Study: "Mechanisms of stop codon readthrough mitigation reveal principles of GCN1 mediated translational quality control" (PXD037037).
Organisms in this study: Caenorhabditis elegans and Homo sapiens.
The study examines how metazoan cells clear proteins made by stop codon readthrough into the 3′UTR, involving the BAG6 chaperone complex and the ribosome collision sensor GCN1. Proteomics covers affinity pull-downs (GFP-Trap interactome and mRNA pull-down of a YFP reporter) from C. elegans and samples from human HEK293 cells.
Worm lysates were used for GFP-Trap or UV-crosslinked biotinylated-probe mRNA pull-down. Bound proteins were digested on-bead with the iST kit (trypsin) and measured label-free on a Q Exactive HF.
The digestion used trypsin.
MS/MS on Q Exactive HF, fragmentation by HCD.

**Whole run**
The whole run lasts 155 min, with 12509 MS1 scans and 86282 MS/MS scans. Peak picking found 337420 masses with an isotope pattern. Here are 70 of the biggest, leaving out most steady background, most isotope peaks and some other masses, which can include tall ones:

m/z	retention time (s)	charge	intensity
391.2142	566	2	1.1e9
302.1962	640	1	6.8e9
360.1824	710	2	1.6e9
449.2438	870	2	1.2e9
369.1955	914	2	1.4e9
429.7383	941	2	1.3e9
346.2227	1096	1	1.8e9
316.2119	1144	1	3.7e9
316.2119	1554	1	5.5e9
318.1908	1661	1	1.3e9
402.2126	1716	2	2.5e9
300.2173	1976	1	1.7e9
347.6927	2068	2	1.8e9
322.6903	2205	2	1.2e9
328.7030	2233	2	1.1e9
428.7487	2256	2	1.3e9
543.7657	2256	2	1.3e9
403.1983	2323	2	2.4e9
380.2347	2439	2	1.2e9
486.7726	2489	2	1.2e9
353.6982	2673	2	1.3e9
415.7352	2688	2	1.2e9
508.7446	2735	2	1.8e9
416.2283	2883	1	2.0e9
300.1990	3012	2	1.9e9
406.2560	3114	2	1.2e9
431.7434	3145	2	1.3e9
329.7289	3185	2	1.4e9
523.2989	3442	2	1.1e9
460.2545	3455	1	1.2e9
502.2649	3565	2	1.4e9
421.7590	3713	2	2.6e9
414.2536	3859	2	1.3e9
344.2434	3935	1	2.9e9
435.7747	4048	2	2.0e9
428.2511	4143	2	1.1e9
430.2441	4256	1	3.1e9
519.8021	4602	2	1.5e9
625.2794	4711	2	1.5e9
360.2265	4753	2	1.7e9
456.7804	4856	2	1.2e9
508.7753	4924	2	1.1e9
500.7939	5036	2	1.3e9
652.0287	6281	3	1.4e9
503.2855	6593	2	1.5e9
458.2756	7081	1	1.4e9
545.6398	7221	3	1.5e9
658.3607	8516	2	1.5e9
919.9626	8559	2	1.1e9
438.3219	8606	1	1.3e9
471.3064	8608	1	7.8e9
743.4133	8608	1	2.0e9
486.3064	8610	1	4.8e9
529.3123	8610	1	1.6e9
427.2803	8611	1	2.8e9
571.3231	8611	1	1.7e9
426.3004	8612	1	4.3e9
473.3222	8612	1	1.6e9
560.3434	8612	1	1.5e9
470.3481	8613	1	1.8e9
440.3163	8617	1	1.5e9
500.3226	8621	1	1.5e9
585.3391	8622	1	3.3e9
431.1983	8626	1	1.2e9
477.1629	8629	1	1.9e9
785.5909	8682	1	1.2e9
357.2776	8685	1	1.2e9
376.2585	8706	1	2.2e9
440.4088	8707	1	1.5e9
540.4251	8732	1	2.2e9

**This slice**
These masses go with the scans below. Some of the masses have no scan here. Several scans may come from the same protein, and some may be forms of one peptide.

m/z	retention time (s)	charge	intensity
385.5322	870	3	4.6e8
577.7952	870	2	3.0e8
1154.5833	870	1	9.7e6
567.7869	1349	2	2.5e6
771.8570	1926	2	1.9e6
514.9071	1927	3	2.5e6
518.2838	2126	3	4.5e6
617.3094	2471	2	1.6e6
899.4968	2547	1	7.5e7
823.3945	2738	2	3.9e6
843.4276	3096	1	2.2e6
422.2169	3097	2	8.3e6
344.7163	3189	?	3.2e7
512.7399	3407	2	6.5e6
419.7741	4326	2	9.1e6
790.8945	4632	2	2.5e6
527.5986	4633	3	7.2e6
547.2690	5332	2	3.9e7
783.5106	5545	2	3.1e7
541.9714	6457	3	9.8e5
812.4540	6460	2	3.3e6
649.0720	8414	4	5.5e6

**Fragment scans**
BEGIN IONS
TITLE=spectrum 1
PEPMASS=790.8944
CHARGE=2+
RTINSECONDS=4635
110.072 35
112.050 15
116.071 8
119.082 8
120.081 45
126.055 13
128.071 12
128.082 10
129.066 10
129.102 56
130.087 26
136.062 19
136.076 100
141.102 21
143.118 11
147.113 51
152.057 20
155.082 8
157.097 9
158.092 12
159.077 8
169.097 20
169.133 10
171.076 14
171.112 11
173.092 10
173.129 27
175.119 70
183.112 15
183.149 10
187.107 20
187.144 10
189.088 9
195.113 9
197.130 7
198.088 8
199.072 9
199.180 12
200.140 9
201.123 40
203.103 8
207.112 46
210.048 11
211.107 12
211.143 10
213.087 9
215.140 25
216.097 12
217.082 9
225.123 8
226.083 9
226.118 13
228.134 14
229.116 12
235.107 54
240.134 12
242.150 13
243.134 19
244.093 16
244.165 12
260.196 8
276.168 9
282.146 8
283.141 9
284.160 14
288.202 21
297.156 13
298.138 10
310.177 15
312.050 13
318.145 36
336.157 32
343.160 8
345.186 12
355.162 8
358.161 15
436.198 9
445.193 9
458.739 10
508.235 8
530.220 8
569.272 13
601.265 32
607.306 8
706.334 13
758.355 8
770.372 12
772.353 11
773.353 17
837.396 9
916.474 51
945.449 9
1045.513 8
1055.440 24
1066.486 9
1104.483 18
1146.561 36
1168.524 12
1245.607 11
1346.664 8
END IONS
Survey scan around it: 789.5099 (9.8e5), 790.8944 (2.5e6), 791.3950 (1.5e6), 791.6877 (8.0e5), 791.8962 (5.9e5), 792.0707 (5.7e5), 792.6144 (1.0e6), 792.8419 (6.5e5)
Peptide: YATVTEPLHC[Carbamidomethyl]VYK
Estimated probability: 0.99
Lower-ranked matches: n/a
Peak identities:
ion	m/z
y1	147.113
y2	310.177
y4	569.272
y5	706.334
y7	916.474
y7++	458.739
y8	1045.513
y9	1146.561
y11	1346.664
b2	235.107
b3	336.157
y1-H2O	129.102
y1-NH3	130.087
b3-H2O	318.145
a2	207.112
int(PLHC[Carbamidomethyl])	508.235
int(PLHC[Carbamidomethyl]V)	607.306
immonium H	110.072
immonium Y	136.076

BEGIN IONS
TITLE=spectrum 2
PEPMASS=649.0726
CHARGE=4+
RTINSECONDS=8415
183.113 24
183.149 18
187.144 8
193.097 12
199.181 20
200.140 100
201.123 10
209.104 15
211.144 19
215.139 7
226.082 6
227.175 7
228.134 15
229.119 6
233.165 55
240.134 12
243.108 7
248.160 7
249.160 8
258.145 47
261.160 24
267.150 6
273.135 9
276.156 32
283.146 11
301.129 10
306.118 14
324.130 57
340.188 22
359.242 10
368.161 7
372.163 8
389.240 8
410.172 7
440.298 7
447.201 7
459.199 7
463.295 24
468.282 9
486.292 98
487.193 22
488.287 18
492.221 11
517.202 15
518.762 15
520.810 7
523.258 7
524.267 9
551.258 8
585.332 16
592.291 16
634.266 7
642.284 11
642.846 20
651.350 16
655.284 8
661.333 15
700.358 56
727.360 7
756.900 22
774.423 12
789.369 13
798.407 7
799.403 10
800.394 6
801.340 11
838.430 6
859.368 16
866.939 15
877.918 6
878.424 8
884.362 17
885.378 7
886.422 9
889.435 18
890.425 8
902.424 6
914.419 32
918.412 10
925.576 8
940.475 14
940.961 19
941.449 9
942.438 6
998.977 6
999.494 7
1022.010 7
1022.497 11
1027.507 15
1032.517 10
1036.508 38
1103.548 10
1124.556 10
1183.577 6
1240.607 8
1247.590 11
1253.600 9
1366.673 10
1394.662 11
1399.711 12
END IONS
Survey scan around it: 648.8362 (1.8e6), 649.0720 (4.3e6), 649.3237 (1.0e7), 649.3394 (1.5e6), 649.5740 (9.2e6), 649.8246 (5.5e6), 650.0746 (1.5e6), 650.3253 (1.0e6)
Peptide: NIDAHYFGYLDDEDGRLIPLEK
Estimated probability: 0.99
Lower-ranked matches: n/a
Peak identities:
ion	m/z
y2	276.156
y3	389.240
y4	486.292
y8	925.576
y8++	463.295
y9++	520.810
y10++	585.332
y11++	642.846
y12	1399.711
y12++	700.358
y13++	756.900
y14++	838.430
y15++	866.939
y16++	940.475
y17++	1022.010
y18+++	727.360
y20++	1183.577
y20++++	592.291
b2	228.134
b5	551.258
b8	918.412
y2-H2O	258.145
y4-H2O	468.282
a2	200.140
int(DAH)	324.130
int(PLE)	340.188
int(YFG)	368.161
int(GRLI)	440.298
int(DAHY)	487.193
Probably co-isolated: LLNQELEFETHHAAYFYEAIR [z=4] - b2 227.175, y3 359.242, y4 488.287, y5 651.350, y8 1032.517, y9 1103.548, y10 1240.607

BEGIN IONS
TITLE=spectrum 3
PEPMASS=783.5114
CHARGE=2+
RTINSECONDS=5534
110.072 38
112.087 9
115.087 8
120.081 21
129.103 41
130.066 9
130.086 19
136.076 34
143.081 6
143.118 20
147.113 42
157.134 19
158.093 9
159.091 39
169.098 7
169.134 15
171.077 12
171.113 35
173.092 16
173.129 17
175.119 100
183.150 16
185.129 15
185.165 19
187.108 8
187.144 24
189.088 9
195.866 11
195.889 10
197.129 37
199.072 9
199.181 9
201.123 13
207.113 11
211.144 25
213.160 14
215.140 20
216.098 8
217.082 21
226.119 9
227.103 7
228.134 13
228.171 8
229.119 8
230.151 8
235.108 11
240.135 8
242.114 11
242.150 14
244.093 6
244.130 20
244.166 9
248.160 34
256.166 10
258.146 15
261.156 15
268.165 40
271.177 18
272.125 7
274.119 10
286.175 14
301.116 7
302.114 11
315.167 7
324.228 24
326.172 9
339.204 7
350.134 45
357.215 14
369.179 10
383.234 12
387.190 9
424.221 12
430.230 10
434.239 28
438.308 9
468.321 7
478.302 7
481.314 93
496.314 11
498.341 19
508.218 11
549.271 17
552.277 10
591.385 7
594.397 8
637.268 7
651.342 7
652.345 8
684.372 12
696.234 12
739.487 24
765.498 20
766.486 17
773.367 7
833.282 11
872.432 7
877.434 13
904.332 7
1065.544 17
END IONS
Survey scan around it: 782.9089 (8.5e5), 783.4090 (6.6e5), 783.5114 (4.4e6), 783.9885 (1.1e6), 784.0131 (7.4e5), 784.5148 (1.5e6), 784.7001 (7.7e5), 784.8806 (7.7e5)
Peptide: unassigned
Seems to contain ions of: VASEIADNIVQYNK [z=2] - y1 147.113, b2 171.113, b3 258.146, y2 261.156, b4 387.190, y3 424.221, y4 552.277, y5 651.342

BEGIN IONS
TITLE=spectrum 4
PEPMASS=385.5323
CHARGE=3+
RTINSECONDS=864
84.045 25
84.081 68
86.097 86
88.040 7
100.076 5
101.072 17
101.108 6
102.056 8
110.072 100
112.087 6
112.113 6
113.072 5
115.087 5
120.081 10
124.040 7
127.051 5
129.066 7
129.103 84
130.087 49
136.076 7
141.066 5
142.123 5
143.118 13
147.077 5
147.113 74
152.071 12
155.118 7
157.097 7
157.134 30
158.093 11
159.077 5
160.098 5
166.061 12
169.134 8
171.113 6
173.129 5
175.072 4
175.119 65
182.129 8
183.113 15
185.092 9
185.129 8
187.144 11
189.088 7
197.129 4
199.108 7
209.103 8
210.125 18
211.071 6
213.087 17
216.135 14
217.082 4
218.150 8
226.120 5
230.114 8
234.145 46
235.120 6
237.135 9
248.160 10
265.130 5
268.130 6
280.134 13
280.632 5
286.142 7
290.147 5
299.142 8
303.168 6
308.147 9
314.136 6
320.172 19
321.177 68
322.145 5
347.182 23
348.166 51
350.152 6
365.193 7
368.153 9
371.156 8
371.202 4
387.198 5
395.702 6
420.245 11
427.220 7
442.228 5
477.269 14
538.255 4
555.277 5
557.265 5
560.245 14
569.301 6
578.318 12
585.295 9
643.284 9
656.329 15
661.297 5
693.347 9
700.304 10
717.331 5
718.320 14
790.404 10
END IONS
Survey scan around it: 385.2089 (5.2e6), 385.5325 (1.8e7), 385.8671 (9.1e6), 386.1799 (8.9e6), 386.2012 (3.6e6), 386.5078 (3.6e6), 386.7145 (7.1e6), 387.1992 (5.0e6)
Peptide: QVHPDTGVSSK
Estimated probability: 0.99
Lower-ranked matches: n/a
Peak identities:
ion	m/z
y1	147.113
y2	234.145
y3	321.177
y4	420.245
y5	477.269
y6	578.318
y7	693.347
y8	790.404
y8++	395.702
b3	365.193
y1-H2O	129.103
y1-NH3	130.087
y2-H2O	216.135
y3-H2O	303.168
b2-H2O	210.125
b3-H2O	347.182
b3-NH3	348.166
b5-NH3	560.245
b5-H2O++	280.134
b5-NH3++	280.632
b6-NH3	661.297
b7-H2O	717.331
b7-NH3	718.320
a1	101.072
int(TG-H2O)	141.066
int(SS-CO)	147.077
int(GV)	157.097
int(TG)	159.077
int(SS)	175.072
int(PD-CO)	185.092
int(DT-CO)	189.088
int(PD)	213.087
int(DT)	217.082
int(HP)	235.120
int(VH)	237.135
int(PDT)	314.136
int(PDTG)	371.156
immonium Q-NH3	84.045
immonium K-NH3	84.081
immonium D	88.040
immonium K	101.108
immonium H	110.072

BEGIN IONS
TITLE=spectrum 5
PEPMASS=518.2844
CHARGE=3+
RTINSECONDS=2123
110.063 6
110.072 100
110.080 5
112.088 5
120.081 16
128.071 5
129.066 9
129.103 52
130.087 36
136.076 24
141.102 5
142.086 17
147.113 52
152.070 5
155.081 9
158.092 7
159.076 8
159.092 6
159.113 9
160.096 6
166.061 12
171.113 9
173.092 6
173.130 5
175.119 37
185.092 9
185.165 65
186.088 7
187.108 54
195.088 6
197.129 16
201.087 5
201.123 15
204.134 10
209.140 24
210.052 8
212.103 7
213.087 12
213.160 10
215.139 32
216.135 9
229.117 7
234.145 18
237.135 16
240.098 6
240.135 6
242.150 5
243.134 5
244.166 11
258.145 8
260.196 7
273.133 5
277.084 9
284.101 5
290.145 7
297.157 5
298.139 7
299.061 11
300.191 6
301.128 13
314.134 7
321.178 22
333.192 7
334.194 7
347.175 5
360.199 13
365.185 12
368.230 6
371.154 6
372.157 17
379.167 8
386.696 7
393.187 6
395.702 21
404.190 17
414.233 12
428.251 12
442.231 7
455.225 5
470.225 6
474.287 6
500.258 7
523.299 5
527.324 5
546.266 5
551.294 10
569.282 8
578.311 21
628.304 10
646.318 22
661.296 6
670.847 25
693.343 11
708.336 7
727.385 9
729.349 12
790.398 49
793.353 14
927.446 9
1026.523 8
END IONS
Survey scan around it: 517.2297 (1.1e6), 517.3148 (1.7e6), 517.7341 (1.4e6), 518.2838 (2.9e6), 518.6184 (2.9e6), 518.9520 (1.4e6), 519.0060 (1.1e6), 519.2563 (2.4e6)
Against scan 4, the neutral mass is about 398.26 Da heavier. Recurring here: scan 4's y1, y2, y3, y6, y7, y8 and y8++.
Peptide: VLK[Carboxymethyl]QVHPDTGVSSK
Estimated probability: 0.75
Lower-ranked matches: n/a
Peak identities:
ion	m/z
y1	147.113
y2	234.145
y3	321.178
y6	578.311
y7	693.343
y7++	347.175
y8	790.398
y8++	395.702
y9	927.446
y10	1026.523
y12++	670.847
y13++	727.385
b2	213.160
b4	527.324
y1-H2O	129.103
y1-NH3	130.087
y2-H2O	216.135
y8-H2O++	386.696
y9-H2O++	455.225
y11-NH3++	569.282
a2	185.165
int(TGV-H2O)	240.135
int(TGV)	258.145
int(PDT)	314.134
int(PDTG)	371.154
int(K[Carboxymethyl]QV)	414.233
int(LK[Carboxymethyl]Q)	428.251
int(PDTGV)	470.225
int(K[Carboxymethyl]QVH)	551.294
immonium H	110.072

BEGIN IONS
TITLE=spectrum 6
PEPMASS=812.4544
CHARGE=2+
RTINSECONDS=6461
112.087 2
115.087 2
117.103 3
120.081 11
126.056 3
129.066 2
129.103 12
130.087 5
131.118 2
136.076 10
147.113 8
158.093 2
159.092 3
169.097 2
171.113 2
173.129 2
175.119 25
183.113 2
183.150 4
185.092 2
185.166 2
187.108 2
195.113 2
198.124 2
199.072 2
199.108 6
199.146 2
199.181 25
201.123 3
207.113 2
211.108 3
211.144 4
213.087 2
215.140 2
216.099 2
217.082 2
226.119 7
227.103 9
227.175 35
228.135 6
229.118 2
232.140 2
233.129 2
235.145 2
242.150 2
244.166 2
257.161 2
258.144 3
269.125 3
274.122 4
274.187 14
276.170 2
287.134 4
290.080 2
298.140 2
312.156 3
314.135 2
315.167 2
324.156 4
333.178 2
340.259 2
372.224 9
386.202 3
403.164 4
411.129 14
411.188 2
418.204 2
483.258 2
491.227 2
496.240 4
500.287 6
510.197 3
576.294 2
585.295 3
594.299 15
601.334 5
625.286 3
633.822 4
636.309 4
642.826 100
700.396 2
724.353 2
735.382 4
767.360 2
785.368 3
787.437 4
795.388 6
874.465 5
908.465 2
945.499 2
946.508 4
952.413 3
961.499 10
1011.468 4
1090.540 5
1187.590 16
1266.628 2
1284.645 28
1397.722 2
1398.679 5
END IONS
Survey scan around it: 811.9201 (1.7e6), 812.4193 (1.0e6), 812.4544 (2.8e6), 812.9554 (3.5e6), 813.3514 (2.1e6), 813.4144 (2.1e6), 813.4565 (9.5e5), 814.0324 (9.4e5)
Peptide: IIIPPESSSVTPEVR
Estimated probability: 0.99
Lower-ranked matches: n/a
Peak identities:
ion	m/z
y1	175.119
y2	274.187
y4	500.287
y5	601.334
y6	700.396
y7	787.437
y8	874.465
y9	961.499
y10	1090.540
y11	1187.590
y11++	594.299
y12	1284.645
y12++	642.826
y13	1397.722
b2	227.175
b3	340.259
y1-NH3	158.093
y2-NH3	257.161
y3-NH3	386.202
y4-NH3	483.258
y11-H2O++	585.295
y12-H2O	1266.628
y12-H2O++	633.822
a2	199.181
int(SV-H2O)	169.097
int(TP-CO)	171.113
int(VT-CO)	173.129
int(VT-H2O)	183.113
int(IP-CO)	183.150
int(SV)	187.108
int(PP)	195.113
int(ES-H2O)	199.072
int(TP)	199.108
int(VT)	201.123
int(EV-H2O)	211.108
int(IP)	211.144
int(ES)	217.082
int(PE)	227.103
int(EV)	229.118
int(PES)	314.135
int(PPE)	324.156
int(PPES)	411.188
immonium R-NH3	112.087

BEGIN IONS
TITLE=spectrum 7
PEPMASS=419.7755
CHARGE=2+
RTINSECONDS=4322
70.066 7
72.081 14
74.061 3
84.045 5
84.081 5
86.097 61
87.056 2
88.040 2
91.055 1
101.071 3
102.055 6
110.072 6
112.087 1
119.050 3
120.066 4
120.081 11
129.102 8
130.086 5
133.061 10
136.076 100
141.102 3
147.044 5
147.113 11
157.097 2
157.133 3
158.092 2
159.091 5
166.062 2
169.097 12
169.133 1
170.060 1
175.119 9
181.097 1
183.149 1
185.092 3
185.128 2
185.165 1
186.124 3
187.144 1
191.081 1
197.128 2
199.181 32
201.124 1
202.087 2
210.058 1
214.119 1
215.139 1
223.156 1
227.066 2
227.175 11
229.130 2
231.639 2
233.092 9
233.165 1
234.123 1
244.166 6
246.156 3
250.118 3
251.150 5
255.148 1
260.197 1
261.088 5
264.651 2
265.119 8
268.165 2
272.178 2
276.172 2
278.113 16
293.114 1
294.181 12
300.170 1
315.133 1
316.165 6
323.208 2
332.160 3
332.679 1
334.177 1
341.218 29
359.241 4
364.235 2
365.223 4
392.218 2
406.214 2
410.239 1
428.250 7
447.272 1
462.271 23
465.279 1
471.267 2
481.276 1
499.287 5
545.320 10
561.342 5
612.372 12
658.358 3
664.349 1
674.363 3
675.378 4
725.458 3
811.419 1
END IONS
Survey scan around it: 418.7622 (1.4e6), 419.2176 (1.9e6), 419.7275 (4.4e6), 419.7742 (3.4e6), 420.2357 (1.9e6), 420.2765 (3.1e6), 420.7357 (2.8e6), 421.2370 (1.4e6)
Peptide: LLLASPPK
Estimated probability: 0.99
Lower-ranked matches: n/a
Peak identities:
ion	m/z
y1	147.113
y2	244.166
y3	341.218
y4	428.250
y5	499.287
y6	612.372
y7	725.458
b2	227.175
y1-H2O	129.102
y1-NH3	130.086
y3-H2O	323.208
y4-H2O	410.239
y5-H2O	481.276
a2	199.181
immonium P	70.066
immonium K-NH3	84.081
immonium L/I	86.097

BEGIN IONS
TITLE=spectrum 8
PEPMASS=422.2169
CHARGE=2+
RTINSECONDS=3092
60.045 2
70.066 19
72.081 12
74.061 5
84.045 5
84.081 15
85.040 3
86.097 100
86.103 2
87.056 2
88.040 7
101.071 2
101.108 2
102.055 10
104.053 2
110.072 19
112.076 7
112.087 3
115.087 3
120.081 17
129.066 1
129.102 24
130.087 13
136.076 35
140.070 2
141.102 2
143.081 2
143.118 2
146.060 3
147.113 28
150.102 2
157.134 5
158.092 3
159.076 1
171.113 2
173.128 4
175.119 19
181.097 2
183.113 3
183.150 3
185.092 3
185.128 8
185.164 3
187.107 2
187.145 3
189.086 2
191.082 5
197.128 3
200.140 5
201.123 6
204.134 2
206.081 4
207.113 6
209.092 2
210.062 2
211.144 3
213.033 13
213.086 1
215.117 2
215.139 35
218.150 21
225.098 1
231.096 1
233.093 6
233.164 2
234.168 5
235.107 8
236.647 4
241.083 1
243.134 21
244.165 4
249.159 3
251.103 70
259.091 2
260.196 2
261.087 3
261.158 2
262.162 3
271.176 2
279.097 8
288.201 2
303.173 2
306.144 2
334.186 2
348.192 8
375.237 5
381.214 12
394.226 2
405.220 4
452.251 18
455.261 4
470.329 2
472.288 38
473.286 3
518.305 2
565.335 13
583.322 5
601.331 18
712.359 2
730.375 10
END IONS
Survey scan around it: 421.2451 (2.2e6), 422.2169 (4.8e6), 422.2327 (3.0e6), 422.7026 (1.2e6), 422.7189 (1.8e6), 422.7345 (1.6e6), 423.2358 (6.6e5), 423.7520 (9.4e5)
Peptide: DYIAYAK
Estimated probability: 0.95
Lower-ranked matches: n/a
Peak identities:
ion	m/z
y1	147.113
y2	218.150
y3	381.214
y4	452.251
y5	565.335
b2	279.097
y1-H2O	129.102
y1-NH3	130.087
y2-H2O	200.140
y2-NH3	201.123
b2-H2O	261.087
a1	88.040
a2	251.103
int(IA-CO)	157.134
int(IA)	185.128
int(AY-CO)	207.113
int(AY)	235.107
int(AYA)	306.144
int(YIA)	348.192
immonium K-NH3	84.081
immonium L/I	86.097
immonium K	101.108
immonium Y	136.076

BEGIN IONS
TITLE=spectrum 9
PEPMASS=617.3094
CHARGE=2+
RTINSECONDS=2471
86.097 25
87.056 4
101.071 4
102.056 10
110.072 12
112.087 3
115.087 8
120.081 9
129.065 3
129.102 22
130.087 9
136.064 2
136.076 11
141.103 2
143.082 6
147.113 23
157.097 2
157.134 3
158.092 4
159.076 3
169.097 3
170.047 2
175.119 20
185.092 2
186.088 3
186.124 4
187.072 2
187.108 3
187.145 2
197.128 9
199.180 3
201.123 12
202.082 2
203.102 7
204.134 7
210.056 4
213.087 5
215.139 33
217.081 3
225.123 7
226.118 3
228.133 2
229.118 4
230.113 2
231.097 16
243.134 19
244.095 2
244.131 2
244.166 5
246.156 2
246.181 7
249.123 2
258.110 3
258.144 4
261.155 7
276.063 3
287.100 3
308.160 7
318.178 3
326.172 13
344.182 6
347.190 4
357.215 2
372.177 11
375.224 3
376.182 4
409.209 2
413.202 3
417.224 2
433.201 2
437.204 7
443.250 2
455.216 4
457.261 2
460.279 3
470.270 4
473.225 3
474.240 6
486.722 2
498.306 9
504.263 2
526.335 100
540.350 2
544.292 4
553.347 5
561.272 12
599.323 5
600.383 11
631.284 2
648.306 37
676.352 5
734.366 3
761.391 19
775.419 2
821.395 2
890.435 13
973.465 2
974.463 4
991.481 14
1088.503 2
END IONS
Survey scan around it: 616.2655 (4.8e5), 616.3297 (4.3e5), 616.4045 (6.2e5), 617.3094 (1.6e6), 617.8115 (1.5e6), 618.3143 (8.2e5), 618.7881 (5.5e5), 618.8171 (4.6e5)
Peptide: ELTELSSGNQR
Estimated probability: 0.99
Lower-ranked matches: n/a
Peak identities:
ion	m/z
y1	175.119
y3	417.224
y4	474.240
y5	561.272
y6	648.306
y7	761.391
y8	890.435
y9	991.481
b2	243.134
b3	344.182
b4	473.225
y1-NH3	158.092
y6-NH3	631.284
y8-NH3++	437.204
y9-H2O	973.465
y9-NH3	974.463
b2-H2O	225.123
b3-H2O	326.172
b4-H2O	455.216
a1	102.056
a2	215.139
immonium L/I	86.097
immonium N	87.056
immonium Q	101.071
immonium R-NH3	112.087

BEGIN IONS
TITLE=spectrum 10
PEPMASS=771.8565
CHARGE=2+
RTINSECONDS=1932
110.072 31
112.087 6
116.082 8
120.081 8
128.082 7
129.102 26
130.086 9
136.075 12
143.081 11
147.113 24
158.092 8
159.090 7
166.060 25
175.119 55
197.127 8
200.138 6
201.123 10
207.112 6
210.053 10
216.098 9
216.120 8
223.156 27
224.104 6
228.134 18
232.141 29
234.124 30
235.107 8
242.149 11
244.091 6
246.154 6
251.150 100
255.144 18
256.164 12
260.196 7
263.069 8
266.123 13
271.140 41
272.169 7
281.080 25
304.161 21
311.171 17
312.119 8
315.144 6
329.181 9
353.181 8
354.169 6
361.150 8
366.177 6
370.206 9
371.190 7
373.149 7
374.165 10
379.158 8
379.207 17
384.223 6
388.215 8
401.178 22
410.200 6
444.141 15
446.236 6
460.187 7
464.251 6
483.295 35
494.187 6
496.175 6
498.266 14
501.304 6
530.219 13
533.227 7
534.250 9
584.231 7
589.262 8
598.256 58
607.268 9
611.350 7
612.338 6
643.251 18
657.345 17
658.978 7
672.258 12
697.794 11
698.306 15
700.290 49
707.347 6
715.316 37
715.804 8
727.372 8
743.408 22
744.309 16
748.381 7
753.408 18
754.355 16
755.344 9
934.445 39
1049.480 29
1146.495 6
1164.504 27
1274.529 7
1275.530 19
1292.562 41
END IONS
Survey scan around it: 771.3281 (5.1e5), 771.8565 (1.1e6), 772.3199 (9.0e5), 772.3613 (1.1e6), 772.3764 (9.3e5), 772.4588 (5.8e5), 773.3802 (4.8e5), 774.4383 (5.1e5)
Peptide: LHQDN[Deamidated]GETITEER
Estimated probability: 0.99
Lower-ranked matches: n/a
Peak identities:
ion	m/z
y1	175.119
y2	304.161
y4	534.250
y6	748.381
y8	934.445
y9	1049.480
y10	1164.504
y11	1292.562
y12++	715.316
b2	251.150
b3	379.207
y1-NH3	158.092
y6-NH3++	366.177
y10-H2O	1146.495
y11-H2O	1274.529
y11-NH3	1275.530
a2	223.156
int(HQDN[Deamidated])	496.175
immonium H	110.072
immonium R-NH3	112.087

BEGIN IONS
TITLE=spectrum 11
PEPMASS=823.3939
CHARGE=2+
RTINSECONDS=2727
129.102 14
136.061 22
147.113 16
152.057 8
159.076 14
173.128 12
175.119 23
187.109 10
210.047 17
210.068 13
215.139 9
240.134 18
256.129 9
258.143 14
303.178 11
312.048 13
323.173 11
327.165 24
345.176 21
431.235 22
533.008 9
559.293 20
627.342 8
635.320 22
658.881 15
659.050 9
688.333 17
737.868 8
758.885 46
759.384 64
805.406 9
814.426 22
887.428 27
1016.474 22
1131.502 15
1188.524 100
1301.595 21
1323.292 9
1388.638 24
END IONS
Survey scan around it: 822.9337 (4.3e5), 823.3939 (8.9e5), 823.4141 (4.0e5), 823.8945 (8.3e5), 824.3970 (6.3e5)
Peptide: ASVSLGDEQAEQQQR
Estimated probability: 0.99
Lower-ranked matches: n/a
Peak identities:
ion	m/z
y1	175.119
y2	303.178
y3	431.235
y4	559.293
y5	688.333
y6	759.384
y8	1016.474
y9	1131.502
y10	1188.524
y11	1301.595
y12	1388.638
b2	159.076
b3	258.143
b4	345.176
b3-H2O	240.134
b4-H2O	327.165
int(SV)	187.109

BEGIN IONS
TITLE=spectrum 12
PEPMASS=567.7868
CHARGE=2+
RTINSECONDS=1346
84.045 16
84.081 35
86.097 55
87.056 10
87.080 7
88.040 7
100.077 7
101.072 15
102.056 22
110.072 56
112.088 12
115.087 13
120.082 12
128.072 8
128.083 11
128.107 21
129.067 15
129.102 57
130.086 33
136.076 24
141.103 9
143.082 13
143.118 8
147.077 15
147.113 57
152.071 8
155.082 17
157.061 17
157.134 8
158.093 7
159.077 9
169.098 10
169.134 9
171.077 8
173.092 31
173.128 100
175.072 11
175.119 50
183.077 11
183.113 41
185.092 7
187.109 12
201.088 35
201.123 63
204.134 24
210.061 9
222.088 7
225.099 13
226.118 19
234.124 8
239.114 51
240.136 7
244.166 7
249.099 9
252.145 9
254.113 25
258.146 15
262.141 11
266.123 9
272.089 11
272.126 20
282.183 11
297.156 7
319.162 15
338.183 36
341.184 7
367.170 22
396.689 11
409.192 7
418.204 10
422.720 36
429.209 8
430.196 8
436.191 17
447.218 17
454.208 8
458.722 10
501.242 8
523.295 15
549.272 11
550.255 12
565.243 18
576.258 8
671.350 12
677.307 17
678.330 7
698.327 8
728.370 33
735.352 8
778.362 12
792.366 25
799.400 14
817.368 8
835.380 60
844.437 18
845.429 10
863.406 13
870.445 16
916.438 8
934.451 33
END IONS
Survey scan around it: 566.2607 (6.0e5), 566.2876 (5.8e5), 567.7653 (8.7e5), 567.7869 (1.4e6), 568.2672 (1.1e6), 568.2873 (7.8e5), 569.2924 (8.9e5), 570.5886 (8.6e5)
Peptide: VTVGTTEQDGK
Estimated probability: 0.99
Lower-ranked matches: n/a
Peak identities:
ion	m/z
y1	147.113
y2	204.134
y3	319.162
y4	447.218
y5	576.258
y6	677.307
y7	778.362
y8	835.380
y9	934.451
b2	201.123
y1-H2O	129.102
y1-NH3	130.086
y2-NH3	187.109
y4-H2O	429.209
y4-NH3	430.196
y8-H2O	817.368
y8-H2O++	409.192
y9-H2O	916.438
y9-H2O++	458.722
b2-H2O	183.113
b3-H2O	282.183
a2	173.128
int(TVG-H2O)	240.136
int(TVG)	258.146
immonium E-H2O	84.045
immonium K-NH3	84.081
immonium D	88.040
immonium Q	101.072
immonium E	102.056

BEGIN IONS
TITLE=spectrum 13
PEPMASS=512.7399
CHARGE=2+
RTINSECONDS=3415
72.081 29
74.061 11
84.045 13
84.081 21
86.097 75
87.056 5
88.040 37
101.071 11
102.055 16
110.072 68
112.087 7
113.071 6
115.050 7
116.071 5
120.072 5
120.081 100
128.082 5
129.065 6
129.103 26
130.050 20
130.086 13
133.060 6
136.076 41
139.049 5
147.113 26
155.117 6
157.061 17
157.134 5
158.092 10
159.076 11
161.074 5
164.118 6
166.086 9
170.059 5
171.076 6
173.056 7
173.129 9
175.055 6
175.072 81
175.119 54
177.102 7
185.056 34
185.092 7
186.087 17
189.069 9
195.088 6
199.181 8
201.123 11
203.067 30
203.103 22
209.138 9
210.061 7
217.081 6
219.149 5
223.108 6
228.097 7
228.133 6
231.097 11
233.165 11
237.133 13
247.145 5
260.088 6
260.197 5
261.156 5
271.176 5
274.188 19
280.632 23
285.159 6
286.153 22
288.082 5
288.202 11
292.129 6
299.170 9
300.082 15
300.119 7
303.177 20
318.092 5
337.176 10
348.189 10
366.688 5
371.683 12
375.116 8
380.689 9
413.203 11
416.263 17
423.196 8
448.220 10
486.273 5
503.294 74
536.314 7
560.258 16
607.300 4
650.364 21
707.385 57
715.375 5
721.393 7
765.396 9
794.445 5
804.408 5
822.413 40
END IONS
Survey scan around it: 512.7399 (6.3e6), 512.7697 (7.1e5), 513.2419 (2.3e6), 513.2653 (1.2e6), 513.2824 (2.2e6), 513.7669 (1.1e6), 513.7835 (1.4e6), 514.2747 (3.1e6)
Peptide: DSDGFSIQR
Estimated probability: 0.99
Lower-ranked matches: n/a
Peak identities:
ion	m/z
y1	175.119
y2	303.177
y3	416.263
y4	503.294
y5	650.364
y6	707.385
y7	822.413
b2	203.067
b3	318.092
b4	375.116
y1-NH3	158.092
y2-NH3	286.153
y4-NH3	486.273
y7-H2O	804.408
b2-H2O	185.056
b3-H2O	300.082
a1	88.040
a2	175.072
int(DG)	173.056
int(SI-CO)	173.129
int(SI)	201.123
int(SDG)	260.088
int(GFS)	292.129
immonium Q-NH3	84.045
immonium L/I	86.097
immonium Q	101.071
immonium R-NH3	112.087
immonium F	120.081

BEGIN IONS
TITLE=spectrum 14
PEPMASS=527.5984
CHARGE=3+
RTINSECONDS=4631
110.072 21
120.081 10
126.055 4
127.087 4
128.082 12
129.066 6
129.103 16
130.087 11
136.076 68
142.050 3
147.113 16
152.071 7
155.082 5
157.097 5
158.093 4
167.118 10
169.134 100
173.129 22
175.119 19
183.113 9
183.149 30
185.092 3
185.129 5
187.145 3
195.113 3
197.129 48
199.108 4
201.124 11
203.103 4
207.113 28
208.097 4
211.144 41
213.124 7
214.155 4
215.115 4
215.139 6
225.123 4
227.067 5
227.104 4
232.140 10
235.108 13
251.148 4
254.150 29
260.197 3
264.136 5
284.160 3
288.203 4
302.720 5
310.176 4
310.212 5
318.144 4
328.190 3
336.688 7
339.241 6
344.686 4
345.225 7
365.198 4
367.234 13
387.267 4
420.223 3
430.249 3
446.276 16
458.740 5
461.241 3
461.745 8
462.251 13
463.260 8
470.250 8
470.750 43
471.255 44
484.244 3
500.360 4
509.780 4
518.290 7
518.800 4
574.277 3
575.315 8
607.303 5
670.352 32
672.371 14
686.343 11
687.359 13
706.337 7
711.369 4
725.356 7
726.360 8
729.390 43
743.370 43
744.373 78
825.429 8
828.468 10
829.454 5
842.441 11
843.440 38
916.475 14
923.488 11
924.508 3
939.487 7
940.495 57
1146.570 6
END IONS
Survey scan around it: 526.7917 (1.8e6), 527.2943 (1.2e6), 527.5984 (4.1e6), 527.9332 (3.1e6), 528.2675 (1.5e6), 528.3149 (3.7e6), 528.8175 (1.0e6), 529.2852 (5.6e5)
The same neutral mass as scan 1, at another charge and at about the same time. Shared peaks include scan 1's b2, y1, y2, y5, y7, y7++ and y9.
Peptide: YATVTEPLHC[Carbamidomethyl]VYK
Estimated probability: 0.90
Lower-ranked matches: n/a
Peak identities:
ion	m/z
y1	147.113
y2	310.176
y5	706.337
y7	916.475
y7++	458.740
y9	1146.570
b2	235.108
y1-H2O	129.103
y1-NH3	130.087
b3-H2O	318.144
a2	207.113
immonium H	110.072
immonium Y	136.076

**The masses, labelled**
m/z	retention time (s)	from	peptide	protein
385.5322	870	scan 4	QVHPDTGVSSK	his-41 (or a close relative)
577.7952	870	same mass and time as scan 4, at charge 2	QVHPDTGVSSK	his-41 (or a close relative)
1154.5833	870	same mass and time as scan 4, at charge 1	QVHPDTGVSSK	his-41 (or a close relative)
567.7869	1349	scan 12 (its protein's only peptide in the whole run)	VTVGTTEQDGK	inpp-5K (rests on one peptide)
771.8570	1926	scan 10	LHQDN[Deamidated]GETITEER	mcm-4
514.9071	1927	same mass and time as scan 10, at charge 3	LHQDN[Deamidated]GETITEER	mcm-4
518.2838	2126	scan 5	VLK[Carboxymethyl]QVHPDTGVSSK (uncertain)	his-41 (or a close relative), if the peptide is right
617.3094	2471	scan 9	ELTELSSGNQR	F23B12.7
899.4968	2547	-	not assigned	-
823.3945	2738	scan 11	ASVSLGDEQAEQQQR	imp-3
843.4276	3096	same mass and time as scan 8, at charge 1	DYIAYAK	mcm-4
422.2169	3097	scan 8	DYIAYAK	mcm-4
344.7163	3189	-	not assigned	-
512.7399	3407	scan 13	DSDGFSIQR	nsy-4
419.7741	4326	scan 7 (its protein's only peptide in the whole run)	LLLASPPK	oac-46 (rests on one peptide)
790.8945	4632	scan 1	YATVTEPLHC[Carbamidomethyl]VYK	nsy-4
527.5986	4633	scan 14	YATVTEPLHC[Carbamidomethyl]VYK	nsy-4
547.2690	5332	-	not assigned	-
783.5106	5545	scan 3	not assigned	-
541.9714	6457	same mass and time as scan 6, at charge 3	IIIPPESSSVTPEVR	imp-3
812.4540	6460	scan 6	IIIPPESSSVTPEVR	imp-3
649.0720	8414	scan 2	NIDAHYFGYLDDEDGRLIPLEK	isy-1

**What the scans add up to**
- Scans 1, 13 and 14: 2 peptides of Clc-like protein (nsy-4, Q9N419). These scans cover residues 70-82 and 222-230 of its 303 residues.
- Scans 6 and 11: 2 peptides of IntraMembrane Protease (IMPAS) family (imp-3, A0A0K3AUD2). These scans cover residues 121-135 and 200-214 of its 530 residues.
- Scans 8 and 10: 2 peptides of DNA replication licensing factor mcm-4 (mcm-4, Q95XQ8). These scans cover residues 392-404 and 649-655 of its 823 residues.